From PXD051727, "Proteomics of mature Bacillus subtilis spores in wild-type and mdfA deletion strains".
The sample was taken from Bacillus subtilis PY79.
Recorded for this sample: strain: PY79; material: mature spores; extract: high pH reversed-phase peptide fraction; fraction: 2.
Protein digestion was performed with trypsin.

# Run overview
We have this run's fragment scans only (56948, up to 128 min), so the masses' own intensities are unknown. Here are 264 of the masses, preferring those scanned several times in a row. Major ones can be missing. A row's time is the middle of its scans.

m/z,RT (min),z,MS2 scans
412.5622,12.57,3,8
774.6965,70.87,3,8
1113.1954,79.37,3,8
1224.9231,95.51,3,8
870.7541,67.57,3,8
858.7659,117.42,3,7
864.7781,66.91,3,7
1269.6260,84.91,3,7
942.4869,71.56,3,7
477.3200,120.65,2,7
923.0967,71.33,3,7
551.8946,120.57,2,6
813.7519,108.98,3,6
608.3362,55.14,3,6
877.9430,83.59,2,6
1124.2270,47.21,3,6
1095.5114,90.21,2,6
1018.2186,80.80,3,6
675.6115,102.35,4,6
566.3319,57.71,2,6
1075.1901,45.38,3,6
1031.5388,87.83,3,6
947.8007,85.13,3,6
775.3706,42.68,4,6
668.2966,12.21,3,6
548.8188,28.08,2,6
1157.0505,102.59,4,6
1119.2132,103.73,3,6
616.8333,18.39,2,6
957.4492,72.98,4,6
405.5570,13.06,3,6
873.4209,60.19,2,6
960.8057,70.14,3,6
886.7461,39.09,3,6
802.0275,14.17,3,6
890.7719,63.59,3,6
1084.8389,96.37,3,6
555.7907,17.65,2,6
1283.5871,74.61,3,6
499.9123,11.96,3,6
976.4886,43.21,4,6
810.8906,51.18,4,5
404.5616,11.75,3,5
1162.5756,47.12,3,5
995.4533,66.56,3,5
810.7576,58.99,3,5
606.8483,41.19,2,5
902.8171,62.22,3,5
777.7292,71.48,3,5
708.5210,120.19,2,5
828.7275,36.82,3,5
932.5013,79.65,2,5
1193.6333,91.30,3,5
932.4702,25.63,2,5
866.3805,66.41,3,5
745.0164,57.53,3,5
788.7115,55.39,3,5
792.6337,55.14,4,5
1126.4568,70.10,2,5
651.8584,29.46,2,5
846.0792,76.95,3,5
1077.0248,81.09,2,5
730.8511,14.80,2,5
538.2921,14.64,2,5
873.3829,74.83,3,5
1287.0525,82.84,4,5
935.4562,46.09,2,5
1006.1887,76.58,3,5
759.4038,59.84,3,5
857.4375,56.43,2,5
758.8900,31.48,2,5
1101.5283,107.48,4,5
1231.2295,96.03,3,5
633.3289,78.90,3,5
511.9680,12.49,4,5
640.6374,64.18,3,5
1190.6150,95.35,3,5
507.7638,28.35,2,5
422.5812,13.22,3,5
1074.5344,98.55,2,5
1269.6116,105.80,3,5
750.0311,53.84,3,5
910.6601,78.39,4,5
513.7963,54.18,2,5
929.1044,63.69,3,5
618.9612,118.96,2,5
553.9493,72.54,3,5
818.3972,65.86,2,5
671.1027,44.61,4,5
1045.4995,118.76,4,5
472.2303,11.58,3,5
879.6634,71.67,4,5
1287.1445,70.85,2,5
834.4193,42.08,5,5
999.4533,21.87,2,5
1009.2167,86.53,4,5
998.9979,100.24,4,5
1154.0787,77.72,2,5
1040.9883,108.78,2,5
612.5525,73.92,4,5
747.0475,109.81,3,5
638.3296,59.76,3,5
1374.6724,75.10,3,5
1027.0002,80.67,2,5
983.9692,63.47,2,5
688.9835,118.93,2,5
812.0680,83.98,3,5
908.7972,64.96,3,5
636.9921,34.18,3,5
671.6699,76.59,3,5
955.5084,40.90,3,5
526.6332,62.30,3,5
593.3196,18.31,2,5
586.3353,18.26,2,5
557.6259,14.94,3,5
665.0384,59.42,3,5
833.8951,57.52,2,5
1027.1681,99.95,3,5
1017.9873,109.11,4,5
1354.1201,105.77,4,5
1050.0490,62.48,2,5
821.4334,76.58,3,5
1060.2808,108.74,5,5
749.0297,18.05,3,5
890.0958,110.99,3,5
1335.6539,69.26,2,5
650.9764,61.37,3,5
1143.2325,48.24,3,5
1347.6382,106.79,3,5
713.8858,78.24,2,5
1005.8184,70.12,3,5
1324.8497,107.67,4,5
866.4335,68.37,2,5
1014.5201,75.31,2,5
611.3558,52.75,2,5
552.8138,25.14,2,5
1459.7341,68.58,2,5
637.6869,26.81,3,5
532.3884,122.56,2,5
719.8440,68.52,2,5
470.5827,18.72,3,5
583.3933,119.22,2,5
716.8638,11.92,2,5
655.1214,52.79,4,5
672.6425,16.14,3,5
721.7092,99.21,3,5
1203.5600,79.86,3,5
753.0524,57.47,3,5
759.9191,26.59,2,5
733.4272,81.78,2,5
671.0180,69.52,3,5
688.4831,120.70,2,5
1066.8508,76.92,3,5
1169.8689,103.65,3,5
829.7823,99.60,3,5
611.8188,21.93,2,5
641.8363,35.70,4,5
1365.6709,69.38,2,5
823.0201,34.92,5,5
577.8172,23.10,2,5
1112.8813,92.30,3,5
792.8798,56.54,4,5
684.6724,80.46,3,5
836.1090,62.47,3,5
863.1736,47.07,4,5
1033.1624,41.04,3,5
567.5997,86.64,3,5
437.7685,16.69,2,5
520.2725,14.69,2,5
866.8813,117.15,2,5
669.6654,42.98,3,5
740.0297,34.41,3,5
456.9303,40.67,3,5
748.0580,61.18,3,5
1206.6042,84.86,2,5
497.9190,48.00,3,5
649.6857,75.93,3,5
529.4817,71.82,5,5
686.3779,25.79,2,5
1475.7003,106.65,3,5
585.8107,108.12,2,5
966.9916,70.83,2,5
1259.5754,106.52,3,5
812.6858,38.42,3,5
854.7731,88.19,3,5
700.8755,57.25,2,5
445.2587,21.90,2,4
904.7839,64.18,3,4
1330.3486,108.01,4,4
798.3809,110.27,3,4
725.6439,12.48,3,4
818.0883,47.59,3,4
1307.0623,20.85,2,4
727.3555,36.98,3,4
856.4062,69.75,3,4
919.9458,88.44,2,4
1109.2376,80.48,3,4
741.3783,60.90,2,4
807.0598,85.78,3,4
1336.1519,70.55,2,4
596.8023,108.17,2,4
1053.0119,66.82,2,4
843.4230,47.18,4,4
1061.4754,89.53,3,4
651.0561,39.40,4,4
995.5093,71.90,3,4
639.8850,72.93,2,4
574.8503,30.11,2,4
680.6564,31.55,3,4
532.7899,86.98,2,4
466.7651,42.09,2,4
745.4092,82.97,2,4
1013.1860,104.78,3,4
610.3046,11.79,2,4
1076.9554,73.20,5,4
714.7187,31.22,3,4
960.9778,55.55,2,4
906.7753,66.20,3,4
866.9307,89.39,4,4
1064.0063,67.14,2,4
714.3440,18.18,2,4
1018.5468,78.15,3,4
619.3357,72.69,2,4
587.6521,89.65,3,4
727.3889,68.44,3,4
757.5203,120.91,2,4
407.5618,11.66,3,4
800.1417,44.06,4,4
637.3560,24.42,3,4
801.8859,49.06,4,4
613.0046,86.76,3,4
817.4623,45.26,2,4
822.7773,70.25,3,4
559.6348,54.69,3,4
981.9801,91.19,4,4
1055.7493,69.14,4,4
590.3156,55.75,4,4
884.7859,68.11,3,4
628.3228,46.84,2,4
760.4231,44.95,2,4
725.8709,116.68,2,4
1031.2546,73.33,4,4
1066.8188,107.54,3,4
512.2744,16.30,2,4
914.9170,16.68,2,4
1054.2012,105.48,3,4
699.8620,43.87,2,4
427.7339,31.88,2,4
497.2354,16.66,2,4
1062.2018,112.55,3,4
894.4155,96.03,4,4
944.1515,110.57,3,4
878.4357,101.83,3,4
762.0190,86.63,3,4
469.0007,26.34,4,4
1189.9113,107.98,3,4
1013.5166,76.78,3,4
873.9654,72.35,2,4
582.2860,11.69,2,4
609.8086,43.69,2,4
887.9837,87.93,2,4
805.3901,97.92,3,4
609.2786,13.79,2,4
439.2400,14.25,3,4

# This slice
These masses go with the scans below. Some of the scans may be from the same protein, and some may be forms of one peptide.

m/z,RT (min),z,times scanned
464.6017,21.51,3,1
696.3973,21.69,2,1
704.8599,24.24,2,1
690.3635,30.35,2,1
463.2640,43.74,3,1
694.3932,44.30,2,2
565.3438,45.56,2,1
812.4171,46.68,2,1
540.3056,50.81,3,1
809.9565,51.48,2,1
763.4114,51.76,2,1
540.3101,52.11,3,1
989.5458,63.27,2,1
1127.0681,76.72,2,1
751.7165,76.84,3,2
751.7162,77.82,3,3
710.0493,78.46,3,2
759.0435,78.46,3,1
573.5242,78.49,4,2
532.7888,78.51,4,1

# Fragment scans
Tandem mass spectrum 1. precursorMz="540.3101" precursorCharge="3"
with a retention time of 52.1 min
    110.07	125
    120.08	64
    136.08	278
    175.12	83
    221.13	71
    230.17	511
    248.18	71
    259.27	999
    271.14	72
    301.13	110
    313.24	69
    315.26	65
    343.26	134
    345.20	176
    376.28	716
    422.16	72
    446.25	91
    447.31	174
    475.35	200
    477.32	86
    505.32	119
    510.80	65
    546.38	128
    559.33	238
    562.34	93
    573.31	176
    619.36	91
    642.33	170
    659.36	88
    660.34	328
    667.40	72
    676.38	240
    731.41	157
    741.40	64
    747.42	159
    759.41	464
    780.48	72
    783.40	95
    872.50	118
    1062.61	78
Possible peptides: {"[TMT6plex]-N[Deamidated]LN[Deamidated]SVLAGNEK[TMT6plex]": 0.99}
Source protein: Arginase (rocF, P39138)
Peak assignments:
ion	m/z
y1	376.28
y2	505.32
y3	619.36
y4	676.38
y5	747.42
b1	345.20
b3	573.31
b4	660.34
b5	759.41
b6	872.50
y4-NH3	659.36
b4-H2O	642.33
b5-H2O	741.40
a5	731.41
tag ion	230.17

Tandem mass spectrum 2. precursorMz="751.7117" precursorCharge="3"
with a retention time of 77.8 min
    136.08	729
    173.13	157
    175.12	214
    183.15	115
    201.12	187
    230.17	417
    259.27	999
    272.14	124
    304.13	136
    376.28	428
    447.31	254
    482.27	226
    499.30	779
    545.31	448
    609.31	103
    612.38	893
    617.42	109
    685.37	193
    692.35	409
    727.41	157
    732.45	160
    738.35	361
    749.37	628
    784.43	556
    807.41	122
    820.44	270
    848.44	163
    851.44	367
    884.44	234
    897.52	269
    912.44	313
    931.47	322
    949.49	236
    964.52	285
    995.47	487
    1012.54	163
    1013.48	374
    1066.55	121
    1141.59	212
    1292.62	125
Possible peptides: {"[TMT6plex]-LSDM[Oxidation]GYTVEDLGDIPINR": 0.99}
Source protein: Arginase (rocF, P39138)
Peak assignments:
ion	m/z
y1	175.12
y4	499.30
y5	612.38
y6	727.41
y7	784.43
y8	897.52
y9	1012.54
y10	1141.59
b3	545.31
b4	692.35
b5	749.37
b6	912.44
b7	1013.48
y2-NH3	272.14
y4-NH3	482.27
b5-CH4SO	685.37
b6-CH4SO	848.44
b7-CH4SO	949.49
b7-H2O	995.47
b10-CH4SO	1292.62
a6	884.44
internal-TV-CO	173.13
internal-TV	201.12
immonium Y	136.08
tag ion	230.17

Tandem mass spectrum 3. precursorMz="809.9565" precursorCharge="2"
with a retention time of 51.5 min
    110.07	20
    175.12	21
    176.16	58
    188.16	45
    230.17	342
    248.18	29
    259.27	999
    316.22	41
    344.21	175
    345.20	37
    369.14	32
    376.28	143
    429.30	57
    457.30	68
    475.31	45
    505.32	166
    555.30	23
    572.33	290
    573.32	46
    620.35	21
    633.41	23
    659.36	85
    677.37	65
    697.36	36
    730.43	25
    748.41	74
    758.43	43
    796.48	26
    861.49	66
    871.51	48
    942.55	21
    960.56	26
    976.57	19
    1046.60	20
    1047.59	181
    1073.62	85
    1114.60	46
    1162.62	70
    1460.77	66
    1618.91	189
Possible peptides: {"[TMT6plex]-NLN[Deamidated]SVLAGN[Deamidated]EK[TMT6plex]": 0.99}
Source protein: Arginase (rocF, P39138)
Peak assignments:
ion	m/z
y1	376.28
y2	505.32
y3	620.35
y4	677.37
y5	748.41
y6	861.49
y7	960.56
y8	1047.59
y9	1162.62
b1	344.21
b2	457.30
b3	572.33
b4	659.36
b5	758.43
b6	871.51
b7	942.55
b9	1114.60
b3-NH3	555.30
a1	316.22
a2	429.30
a5	730.43
prec	1618.91
tag ion	230.17

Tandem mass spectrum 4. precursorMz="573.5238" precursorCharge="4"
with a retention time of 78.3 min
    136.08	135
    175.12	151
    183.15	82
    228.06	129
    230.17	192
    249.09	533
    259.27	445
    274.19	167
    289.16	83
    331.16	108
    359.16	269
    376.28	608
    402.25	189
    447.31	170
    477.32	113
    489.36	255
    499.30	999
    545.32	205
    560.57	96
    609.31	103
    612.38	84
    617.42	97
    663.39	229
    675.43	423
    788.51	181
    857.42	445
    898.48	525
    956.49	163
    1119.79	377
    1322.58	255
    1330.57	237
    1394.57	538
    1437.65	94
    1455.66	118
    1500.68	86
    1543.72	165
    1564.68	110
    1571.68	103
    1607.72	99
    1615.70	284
Possible peptides: {"[TMT6plex]-LSDM[Oxidation]GYTVEDLGDIPINR with a calcium ion in place of two protons (+37.947 Da) (unlocalised)": 0.40}
Source protein: Arginase (rocF, P39138), if the peptide is right
Peak assignments:
ion	m/z
y1	175.12
y2	289.16
y3	402.25
y4	499.30
y5	612.38
b3	545.32
b10	1394.57
b12	1564.68
b10-CH4SO	1330.57
b12-CH4SO	1500.68
b13-CH4SO	1615.70
immonium Y	136.08
tag ion	230.17

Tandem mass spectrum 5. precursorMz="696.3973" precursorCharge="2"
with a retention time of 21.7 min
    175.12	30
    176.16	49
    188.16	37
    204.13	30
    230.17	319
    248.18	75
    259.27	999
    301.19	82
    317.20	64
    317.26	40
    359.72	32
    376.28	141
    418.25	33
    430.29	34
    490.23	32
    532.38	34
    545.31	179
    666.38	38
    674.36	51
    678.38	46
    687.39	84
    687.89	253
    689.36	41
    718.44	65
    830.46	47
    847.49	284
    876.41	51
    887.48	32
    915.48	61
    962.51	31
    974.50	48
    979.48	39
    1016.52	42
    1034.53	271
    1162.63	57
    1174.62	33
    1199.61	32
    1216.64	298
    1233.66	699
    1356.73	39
Possible peptides: {"[TMT6plex]-SLDEGERK[TMT6plex]": 0.99}
Source protein: Arginase (rocF, P39138)
Peak assignments:
ion	m/z
y1	376.28
y2	532.38
y4	718.44
y4++	359.72
y5	847.49
y6	962.51
b1	317.20
b2	430.29
b3	545.31
b4	674.36
b7	1016.52
y5-NH3	830.46
prec-H2O++	687.39
prec-NH3++	687.89
tag ion	230.17

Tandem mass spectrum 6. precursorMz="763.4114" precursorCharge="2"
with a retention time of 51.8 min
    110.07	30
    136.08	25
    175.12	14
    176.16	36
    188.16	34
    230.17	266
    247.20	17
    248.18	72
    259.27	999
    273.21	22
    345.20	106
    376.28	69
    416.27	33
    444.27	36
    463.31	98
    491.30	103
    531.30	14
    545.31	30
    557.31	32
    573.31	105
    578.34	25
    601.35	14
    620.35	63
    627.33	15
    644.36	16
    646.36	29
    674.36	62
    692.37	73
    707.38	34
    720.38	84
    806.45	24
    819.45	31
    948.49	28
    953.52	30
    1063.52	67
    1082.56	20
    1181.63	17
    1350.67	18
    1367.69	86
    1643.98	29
Possible peptides: {"[TMT6plex]-DVEFVEDSK[TMT6plex]": 0.99}
Source protein: Small ribosomal subunit protein uS8 (rpsH, P12879)
Peak assignments:
ion	m/z
y1	376.28
y2	463.31
y3	578.34
y4	707.38
y5	806.45
y6	953.52
y7	1082.56
y8	1181.63
b1	345.20
b2	444.27
b3	573.31
b4	720.38
b5	819.45
b6	948.49
b7	1063.52
a2	416.27
a3	545.31
tag ion	230.17

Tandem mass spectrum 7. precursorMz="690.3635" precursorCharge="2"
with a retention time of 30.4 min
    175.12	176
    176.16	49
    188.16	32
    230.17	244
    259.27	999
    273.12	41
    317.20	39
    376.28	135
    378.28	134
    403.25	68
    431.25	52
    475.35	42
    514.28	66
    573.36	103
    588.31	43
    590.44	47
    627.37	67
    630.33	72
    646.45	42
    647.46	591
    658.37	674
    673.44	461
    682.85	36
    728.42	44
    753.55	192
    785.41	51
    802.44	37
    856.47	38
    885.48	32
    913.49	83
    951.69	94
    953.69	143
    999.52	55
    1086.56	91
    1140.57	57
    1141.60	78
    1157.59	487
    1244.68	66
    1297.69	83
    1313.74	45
Possible peptides: {"[TMT6plex]-SNM[Oxidation]ITQGIDR": 0.90}
Source protein: Dihydroxy-acid dehydratase (ilvD, P51785)
Peak assignments:
ion	m/z
y1	175.12
y5	588.31
y7	802.44
b1	317.20
b2	431.25
y2-NH3	273.12
y8-CH4SO	885.48
y9-CH4SO	999.52
b3-CH4SO	514.28
b4-CH4SO	627.37
b5-CH4SO	728.42
b6-CH4SO	856.47
b7-CH4SO	913.49
a2	403.25
prec-CH4SO++	658.37
tag ion	230.17

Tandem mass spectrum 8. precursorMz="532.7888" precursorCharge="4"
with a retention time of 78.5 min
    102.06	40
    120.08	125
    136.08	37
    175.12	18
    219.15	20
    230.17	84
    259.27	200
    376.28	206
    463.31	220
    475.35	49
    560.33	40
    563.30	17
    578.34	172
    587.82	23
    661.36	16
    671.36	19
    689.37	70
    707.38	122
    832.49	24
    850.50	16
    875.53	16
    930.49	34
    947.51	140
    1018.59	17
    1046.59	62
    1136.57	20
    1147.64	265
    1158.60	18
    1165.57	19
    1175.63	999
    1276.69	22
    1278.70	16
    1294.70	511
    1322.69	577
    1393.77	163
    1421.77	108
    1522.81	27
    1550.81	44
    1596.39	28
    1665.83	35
Relative to scan 6, the neutral mass is about 602.32 Da heavier. Shared peaks include that scan's y1, y2, y3 and y4. Shifted by that mass: scan 6's b1 to 947.51 (b6 here), b2 to 1046.59 (b7 here), b3 to 1175.63 (b8 here), b4 to 1322.69 (b9 here), b5 to 1421.77 (b10 here).
Possible peptides: {"[TMT6plex]-EGFIRDVEFVEDSK[TMT6plex]": 0.99}
Source protein: Small ribosomal subunit protein uS8 (rpsH, P12879)
Peak assignments:
ion	m/z
y1	376.28
y2	463.31
y3	578.34
y4	707.38
b3	563.30
b5	832.49
b6	947.51
b7	1046.59
b8	1175.63
b9	1322.69
b10	1421.77
b11	1550.81
b12	1665.83
y3-H2O	560.33
y4-H2O	689.37
b6-NH3	930.49
b8-NH3	1158.60
a7	1018.59
a9	1294.70
a10	1393.77
a11	1522.81
immonium E	102.06
immonium F	120.08
tag ion	230.17

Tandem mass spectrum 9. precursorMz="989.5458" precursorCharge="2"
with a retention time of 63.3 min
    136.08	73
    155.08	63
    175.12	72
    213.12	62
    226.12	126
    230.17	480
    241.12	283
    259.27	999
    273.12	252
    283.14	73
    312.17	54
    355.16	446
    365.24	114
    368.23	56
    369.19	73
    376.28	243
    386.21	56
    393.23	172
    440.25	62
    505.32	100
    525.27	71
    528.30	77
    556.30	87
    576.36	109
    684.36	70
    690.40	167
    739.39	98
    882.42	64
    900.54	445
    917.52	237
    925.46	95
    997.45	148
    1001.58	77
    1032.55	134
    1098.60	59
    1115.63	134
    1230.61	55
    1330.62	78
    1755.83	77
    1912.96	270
Possible peptides: none found

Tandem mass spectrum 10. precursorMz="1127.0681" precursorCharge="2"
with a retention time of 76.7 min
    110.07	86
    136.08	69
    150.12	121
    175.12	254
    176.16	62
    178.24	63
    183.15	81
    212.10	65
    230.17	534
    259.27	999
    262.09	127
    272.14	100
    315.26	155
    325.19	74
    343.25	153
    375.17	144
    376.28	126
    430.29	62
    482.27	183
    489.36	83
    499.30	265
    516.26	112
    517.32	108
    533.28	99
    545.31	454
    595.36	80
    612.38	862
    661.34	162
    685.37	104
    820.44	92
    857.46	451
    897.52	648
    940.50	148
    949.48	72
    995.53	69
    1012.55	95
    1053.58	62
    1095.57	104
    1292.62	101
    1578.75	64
The same neutral mass as scan 2, at another charge. The peaks in common include that scan's b3, y1, y4, y5, y8 and y9.
Possible peptides: {"[TMT6plex]-LSDM[Oxidation]GYTVEDLGDIPINR": 0.90}
Source protein: Arginase (rocF, P39138)
Peak assignments:
ion	m/z
y1	175.12
y4	499.30
y5	612.38
y8	897.52
y9	1012.55
b1	343.25
b2	430.29
b3	545.31
y2-NH3	272.14
y4-NH3	482.27
y5-NH3	595.36
y9-NH3	995.53
b5-CH4SO	685.37
b7-CH4SO	949.48
b10-CH4SO	1292.62
a1	315.26
a3	517.32
internal-PIN	325.19
immonium Y	136.08
tag ion	230.17

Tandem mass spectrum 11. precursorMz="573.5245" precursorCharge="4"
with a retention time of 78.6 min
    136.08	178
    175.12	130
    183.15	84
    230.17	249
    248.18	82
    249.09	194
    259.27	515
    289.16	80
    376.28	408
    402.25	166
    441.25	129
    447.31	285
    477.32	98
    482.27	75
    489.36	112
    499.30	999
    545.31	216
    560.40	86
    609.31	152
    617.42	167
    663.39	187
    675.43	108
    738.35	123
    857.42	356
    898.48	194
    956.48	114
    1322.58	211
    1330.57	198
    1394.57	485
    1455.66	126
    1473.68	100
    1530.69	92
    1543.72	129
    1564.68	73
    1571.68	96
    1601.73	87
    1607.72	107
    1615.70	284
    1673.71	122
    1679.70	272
Possible peptides: {"[TMT6plex]-LSDM[Oxidation]GYTVEDLGDIPINR plus a calcium ion in place of two protons (+37.947 Da), site not determined": 0.40}
Source protein: Arginase (rocF, P39138), if the peptide is right
Peak assignments:
ion	m/z
y1	175.12
y2	289.16
y3	402.25
y4	499.30
b3	545.31
b10	1394.57
b12	1564.68
b13	1679.70
y4-NH3	482.27
b10-CH4SO	1330.57
b13-CH4SO	1615.70
immonium Y	136.08
tag ion	230.17

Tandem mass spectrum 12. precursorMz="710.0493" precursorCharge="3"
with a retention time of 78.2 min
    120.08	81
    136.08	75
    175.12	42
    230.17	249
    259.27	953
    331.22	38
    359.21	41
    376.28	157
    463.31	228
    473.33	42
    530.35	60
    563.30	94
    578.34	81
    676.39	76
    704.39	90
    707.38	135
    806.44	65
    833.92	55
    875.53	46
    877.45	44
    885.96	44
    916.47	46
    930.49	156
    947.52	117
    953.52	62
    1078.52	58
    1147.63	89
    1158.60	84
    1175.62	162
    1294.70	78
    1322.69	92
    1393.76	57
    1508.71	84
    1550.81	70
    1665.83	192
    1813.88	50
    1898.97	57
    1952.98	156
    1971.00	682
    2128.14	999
Same neutral mass as scan 8, at another charge and at about the same time. Shared peaks include that scan's b8, b9, b11, b12, y1, y2, y3 and y4.
Possible peptides: {"[TMT6plex]-EGFIRDVEFVEDSK[TMT6plex]": 0.99}
Source protein: Small ribosomal subunit protein uS8 (rpsH, P12879)
Peak assignments:
ion	m/z
y1	376.28
y2	463.31
y3	578.34
y4	707.38
y5	806.44
y6	953.52
b1	359.21
b3	563.30
b4	676.39
b6	947.52
b8	1175.62
b9	1322.69
b11	1550.81
b12	1665.83
b6-NH3	930.49
b8-NH3	1158.60
a1	331.22
a8	1147.63
a9	1294.70
prec	2128.14
immonium F	120.08
tag ion	230.17

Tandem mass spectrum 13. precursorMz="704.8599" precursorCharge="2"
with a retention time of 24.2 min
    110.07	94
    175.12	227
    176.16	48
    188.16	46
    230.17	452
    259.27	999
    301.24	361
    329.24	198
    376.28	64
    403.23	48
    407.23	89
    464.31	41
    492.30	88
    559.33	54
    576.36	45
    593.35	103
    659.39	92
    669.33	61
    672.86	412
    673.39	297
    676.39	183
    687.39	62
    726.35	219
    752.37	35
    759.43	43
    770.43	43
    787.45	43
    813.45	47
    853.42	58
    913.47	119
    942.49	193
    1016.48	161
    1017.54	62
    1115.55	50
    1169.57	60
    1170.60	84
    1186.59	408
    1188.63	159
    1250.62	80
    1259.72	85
Possible peptides: {"[TMT6plex]-VYTM[Oxidation]HEIDR": 0.99}
Source protein: Arginase (rocF, P39138)
Peak assignments:
ion	m/z
y1	175.12
y3	403.23
y5	669.33
b1	329.24
b2	492.30
b3	593.35
y6-CH4SO	752.37
y7-CH4SO	853.42
y8-CH4SO	1016.48
b4-CH4SO	676.39
b5-CH4SO	813.45
b6-CH4SO	942.49
b8-CH4SO	1170.60
a1	301.24
a2	464.31
prec-CH4SO++	672.86
immonium H	110.07
tag ion	230.17

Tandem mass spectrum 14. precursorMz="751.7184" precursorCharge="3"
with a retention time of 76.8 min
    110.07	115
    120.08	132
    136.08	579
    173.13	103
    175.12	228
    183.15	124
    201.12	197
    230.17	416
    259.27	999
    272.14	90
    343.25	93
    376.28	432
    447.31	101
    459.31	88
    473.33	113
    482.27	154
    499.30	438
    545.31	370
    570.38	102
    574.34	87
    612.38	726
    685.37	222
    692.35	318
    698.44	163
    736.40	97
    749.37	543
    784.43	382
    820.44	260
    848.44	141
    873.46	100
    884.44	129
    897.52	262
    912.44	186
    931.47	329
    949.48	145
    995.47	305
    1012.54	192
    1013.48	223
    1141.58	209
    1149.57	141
The same neutral mass as scan 10, at another charge and at about the same time. The peaks in common include scan 10's b1, b3, y1, y4, y5, y8 and y9.
Possible peptides: {"[TMT6plex]-LSDM[Oxidation]GYTVEDLGDIPINR": 0.90}
Source protein: Arginase (rocF, P39138)
Peak assignments:
ion	m/z
y1	175.12
y4	499.30
y5	612.38
y7	784.43
y8	897.52
y9	1012.54
y10	1141.58
b1	343.25
b3	545.31
b4	692.35
b5	749.37
b6	912.44
b7	1013.48
y2-NH3	272.14
y4-NH3	482.27
b5-CH4SO	685.37
b6-CH4SO	848.44
b7-CH4SO	949.48
b7-H2O	995.47
a6	884.44
internal-TV-CO	173.13
internal-TV	201.12
immonium Y	136.08
tag ion	230.17

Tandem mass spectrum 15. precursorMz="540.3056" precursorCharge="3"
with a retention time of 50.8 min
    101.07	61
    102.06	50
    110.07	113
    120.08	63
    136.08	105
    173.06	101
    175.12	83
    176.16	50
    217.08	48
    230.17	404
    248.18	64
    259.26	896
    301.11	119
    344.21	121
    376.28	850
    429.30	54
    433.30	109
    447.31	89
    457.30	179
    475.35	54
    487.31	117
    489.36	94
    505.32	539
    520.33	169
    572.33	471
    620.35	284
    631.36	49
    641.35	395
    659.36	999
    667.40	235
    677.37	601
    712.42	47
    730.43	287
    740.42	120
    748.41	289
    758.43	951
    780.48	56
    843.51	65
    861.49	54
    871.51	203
The same neutral mass as scan 3, at another charge. Recurring here: that scan's b5, b6, y1, y2, y3, y4, y5 and y6.
Possible peptides: {"[TMT6plex]-NLN[Deamidated]SVLAGN[Deamidated]EK[TMT6plex]": 0.99}
Source protein: Arginase (rocF, P39138)
Peak assignments:
ion	m/z
y1	376.28
y2	505.32
y3	620.35
y4	677.37
y5	748.41
y6	861.49
b1	344.21
b2	457.30
b3	572.33
b4	659.36
b5	758.43
b6	871.51
y2-H2O	487.31
b4-H2O	641.35
b5-H2O	740.42
a2	429.30
a4	631.36
a5	730.43
a6	843.51
internal-GN[Deamidated]	173.06
immonium E	102.06
tag ion	230.17

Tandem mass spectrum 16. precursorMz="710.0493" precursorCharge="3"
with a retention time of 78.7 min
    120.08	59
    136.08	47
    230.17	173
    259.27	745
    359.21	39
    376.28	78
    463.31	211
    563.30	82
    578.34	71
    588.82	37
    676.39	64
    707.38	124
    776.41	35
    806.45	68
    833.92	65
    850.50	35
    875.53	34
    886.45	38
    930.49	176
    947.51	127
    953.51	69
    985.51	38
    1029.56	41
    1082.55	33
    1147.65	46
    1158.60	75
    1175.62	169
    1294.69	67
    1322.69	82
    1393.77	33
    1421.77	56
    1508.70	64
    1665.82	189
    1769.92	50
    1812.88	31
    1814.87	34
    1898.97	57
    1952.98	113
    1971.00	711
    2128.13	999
The same precursor as scan 12. The peaks in common include scan 12's b9, b12, y1, y2, y3, y4, y5 and y6.
Possible peptides: {"[TMT6plex]-EGFIRDVEFVEDSK[TMT6plex]": 0.99}
Source protein: Small ribosomal subunit protein uS8 (rpsH, P12879)
Peak assignments:
ion	m/z
y1	376.28
y2	463.31
y3	578.34
y4	707.38
y5	806.45
y6	953.51
y7	1082.55
y13	1769.92
b1	359.21
b3	563.30
b4	676.39
b6	947.51
b8	1175.62
b9	1322.69
b10	1421.77
b12	1665.82
b6-NH3	930.49
b7-NH3	1029.56
b8-NH3	1158.60
a10	1393.77
prec	2128.13
immonium F	120.08
tag ion	230.17

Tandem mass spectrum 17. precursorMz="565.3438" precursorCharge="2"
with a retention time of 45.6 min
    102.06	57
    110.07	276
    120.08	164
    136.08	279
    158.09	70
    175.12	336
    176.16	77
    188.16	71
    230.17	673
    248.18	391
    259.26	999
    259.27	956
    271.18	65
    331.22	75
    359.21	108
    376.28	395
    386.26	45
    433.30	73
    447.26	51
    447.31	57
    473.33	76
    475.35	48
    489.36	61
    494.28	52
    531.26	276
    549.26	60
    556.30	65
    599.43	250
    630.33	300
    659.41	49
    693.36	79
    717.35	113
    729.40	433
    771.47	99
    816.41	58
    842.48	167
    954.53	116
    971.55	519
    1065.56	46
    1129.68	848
Possible peptides: {"[TMT6plex]-EGDVVIIR": 0.99}
Source protein: Dihydroxy-acid dehydratase (ilvD, P51785)
Peak assignments:
ion	m/z
y1	175.12
y5	599.43
y7	771.47
b1	359.21
b3	531.26
b4	630.33
b5	729.40
b6	842.48
y1-NH3	158.09
y2-NH3	271.18
a1	331.22
prec	1129.68
immonium E	102.06
tag ion	230.17

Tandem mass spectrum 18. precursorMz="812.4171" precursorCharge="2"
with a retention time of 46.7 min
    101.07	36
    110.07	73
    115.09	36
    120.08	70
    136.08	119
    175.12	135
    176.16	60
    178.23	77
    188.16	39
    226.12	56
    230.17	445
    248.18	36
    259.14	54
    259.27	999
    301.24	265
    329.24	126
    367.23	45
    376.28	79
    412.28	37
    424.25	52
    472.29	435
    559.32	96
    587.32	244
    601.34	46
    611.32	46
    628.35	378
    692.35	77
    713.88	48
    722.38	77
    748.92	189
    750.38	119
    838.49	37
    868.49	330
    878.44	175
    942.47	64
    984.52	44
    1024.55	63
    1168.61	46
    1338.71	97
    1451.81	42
Possible peptides: {"[TMT6plex]-VM[Oxidation]TDPIADM[Oxidation]LTR": 0.90}
Source protein: Small ribosomal subunit protein uS8 (rpsH, P12879)
Peak assignments:
ion	m/z
y1	175.12
b1	329.24
b4	692.35
y2-NH3	259.14
y4-CH4SO	472.29
y5-CH4SO	587.32
y8-CH4SO	868.49
b2-CH4SO	412.28
b3-H2O	559.32
b4-CH4SO	628.35
b6-CH4SO	838.49
b8-CH4SO	1024.55
a1	301.24
tag ion	230.17

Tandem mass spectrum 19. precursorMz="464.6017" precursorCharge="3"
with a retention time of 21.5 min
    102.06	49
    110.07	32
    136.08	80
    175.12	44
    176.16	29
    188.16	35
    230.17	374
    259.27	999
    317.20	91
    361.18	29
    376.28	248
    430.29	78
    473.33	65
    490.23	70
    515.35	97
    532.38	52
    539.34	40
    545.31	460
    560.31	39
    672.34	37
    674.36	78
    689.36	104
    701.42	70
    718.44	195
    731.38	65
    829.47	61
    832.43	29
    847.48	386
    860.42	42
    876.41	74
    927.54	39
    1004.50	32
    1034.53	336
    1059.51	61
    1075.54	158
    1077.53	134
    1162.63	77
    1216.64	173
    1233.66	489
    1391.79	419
Same neutral mass as scan 5, at another charge and at about the same time. Shared peaks include that scan's b1, b2, b3, b4, y1, y2, y4 and y5.
Possible peptides: {"[TMT6plex]-SLDEGERK[TMT6plex]": 0.99}
Source protein: Arginase (rocF, P39138)
Peak assignments:
ion	m/z
y1	376.28
y2	532.38
y4	718.44
y5	847.48
b1	317.20
b2	430.29
b3	545.31
b4	674.36
b5	731.38
b6	860.42
y2-NH3	515.35
y4-NH3	701.42
y5-H2O	829.47
a6	832.43
prec	1391.79
immonium E	102.06
tag ion	230.17

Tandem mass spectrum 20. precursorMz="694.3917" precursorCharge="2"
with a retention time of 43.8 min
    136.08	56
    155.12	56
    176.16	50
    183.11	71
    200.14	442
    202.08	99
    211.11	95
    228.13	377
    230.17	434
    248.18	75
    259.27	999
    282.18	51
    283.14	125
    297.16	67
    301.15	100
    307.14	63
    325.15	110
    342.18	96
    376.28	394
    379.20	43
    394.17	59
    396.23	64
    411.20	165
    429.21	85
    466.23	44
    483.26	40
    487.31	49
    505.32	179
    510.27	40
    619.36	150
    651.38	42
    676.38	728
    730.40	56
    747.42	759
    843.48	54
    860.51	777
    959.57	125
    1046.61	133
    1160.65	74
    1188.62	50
Compared with scan 1, the neutral mass is about 231.14 Da lighter. Recurring here: that scan's y1, y2, y3, y4 and y5. Shifted by that mass: scan 1's b3 to 342.18, b4 to 429.21.
Possible peptides: {"NLNSVLAGNEK[TMT6plex]": 0.99}
Source protein: Arginase (rocF, P39138)
Peak assignments:
ion	m/z
y1	376.28
y2	505.32
y3	619.36
y4	676.38
y5	747.42
y6	860.51
y7	959.57
y8	1046.61
y9	1160.65
b2	228.13
b3	342.18
b4	429.21
y2-H2O	487.31
y5-NH3	730.40
y6-NH3	843.48
b2-NH3	211.11
b3-NH3	325.15
b4-H2O	411.20
b5-H2O	510.27
a2	200.14
internal-NS	202.08
internal-NSV-H2O	283.14
internal-NSV	301.15
tag ion	230.17

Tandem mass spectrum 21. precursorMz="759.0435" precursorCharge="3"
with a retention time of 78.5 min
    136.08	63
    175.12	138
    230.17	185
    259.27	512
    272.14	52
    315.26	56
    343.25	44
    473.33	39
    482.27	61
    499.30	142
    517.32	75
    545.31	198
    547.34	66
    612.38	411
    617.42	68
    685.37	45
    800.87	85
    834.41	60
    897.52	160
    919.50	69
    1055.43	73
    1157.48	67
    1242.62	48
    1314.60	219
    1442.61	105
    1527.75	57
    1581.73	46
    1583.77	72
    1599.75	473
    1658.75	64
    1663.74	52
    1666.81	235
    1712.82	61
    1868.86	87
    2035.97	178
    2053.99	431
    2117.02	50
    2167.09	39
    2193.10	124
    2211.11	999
Possible peptides: {"[TMT6plex]-LSDM[Oxidation]GYTVEDLGDIPINR with a sodium ion in place of a proton (+21.982 Da); the site is not settled": 0.40}
Source protein: Arginase (rocF, P39138), if the peptide is right
Peak assignments:
ion	m/z
y1	175.12
y4	499.30
y5	612.38
y8	897.52
y14	1583.77
b1	343.25
b3	545.31
b13	1663.74
y2-NH3	272.14
y4-NH3	482.27
y15-CH4SO	1666.81
y17-CH4SO	1868.86
b5-CH4SO	685.37
b10-CH4SO	1314.60
b13-CH4SO	1599.75
b14-CH4SO	1712.82
a1	315.26
a3	517.32
immonium Y	136.08
tag ion	230.17

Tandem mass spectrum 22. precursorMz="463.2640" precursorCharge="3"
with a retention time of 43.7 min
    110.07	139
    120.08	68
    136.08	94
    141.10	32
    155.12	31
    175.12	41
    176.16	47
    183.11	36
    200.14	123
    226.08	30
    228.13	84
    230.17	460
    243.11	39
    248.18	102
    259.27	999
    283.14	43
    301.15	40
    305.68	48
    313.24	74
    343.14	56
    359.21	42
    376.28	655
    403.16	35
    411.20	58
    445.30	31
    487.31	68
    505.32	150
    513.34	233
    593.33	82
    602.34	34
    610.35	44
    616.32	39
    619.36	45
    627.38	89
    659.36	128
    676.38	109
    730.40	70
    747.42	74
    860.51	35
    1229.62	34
Same neutral mass as scan 20, at another charge and at about the same time. Shared peaks include scan 20's b2, y1, y2, y3, y4, y5 and y6.
Possible peptides: {"NLNSVLAGNEK[TMT6plex]": 0.99}
Source protein: Arginase (rocF, P39138)
Peak assignments:
ion	m/z
y1	376.28
y2	505.32
y3	619.36
y4	676.38
y5	747.42
y6	860.51
b2	228.13
y2-H2O	487.31
y3-NH3	602.34
y4-NH3	659.36
y5-NH3	730.40
b4-H2O	411.20
a2	200.14
internal-AGN	243.11
internal-NSV-H2O	283.14
internal-NSV	301.15
tag ion	230.17

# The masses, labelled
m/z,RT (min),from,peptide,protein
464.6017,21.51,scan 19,[TMT6plex]-SLDEGERK[TMT6plex],rocF
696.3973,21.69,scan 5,[TMT6plex]-SLDEGERK[TMT6plex],rocF
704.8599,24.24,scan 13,[TMT6plex]-VYTM[Oxidation]HEIDR,rocF
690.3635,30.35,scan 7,[TMT6plex]-SNM[Oxidation]ITQGIDR,ilvD
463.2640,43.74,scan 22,NLNSVLAGNEK[TMT6plex],rocF
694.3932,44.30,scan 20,NLNSVLAGNEK[TMT6plex],rocF
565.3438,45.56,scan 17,[TMT6plex]-EGDVVIIR,ilvD
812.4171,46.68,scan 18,[TMT6plex]-VM[Oxidation]TDPIADM[Oxidation]LTR,rpsH
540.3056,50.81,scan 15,[TMT6plex]-NLN[Deamidated]SVLAGN[Deamidated]EK[TMT6plex],rocF
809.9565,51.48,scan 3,[TMT6plex]-NLN[Deamidated]SVLAGN[Deamidated]EK[TMT6plex],rocF
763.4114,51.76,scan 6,[TMT6plex]-DVEFVEDSK[TMT6plex],rpsH
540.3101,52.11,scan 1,[TMT6plex]-N[Deamidated]LN[Deamidated]SVLAGNEK[TMT6plex],rocF
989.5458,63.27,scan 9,unlabelled,-
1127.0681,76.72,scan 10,[TMT6plex]-LSDM[Oxidation]GYTVEDLGDIPINR,rocF
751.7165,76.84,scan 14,[TMT6plex]-LSDM[Oxidation]GYTVEDLGDIPINR,rocF
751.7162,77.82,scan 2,[TMT6plex]-LSDM[Oxidation]GYTVEDLGDIPINR,rocF
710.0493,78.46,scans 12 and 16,[TMT6plex]-EGFIRDVEFVEDSK[TMT6plex],rpsH
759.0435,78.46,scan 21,[TMT6plex]-LSDM[Oxidation]GYTVEDLGDIPINR with a sodium ion in place of a proton (+21.982 Da) (unlocalised) (only a guess),"rocF, if the peptide is right"
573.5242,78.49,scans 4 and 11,[TMT6plex]-LSDM[Oxidation]GYTVEDLGDIPINR with a calcium ion in place of two protons (+37.947 Da); the site is not settled (only a guess),"rocF, if the peptide is right"
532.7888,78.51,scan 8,[TMT6plex]-EGFIRDVEFVEDSK[TMT6plex],rpsH

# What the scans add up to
- Scans 1, 2, 3, 5, 10, 13, 14, 15, 19, 20 and 22: 4 peptides of Arginase (rocF, P39138). These scans cover residues 37-54, 65-75, 174-181 and 190-198 of its 296 residues. Scans 4, 11 and 21 may belong here too.
- Scans 6, 8, 12, 16 and 18: 3 peptides of Small ribosomal subunit protein uS8 (rpsH, P12879). These scans cover residues 2-13 and 43-56 of its 132 residues.
- Scans 7 and 17: 2 peptides of Dihydroxy-acid dehydratase (ilvD, P51785). These scans cover residues 6-15 and 428-435 of its 558 residues.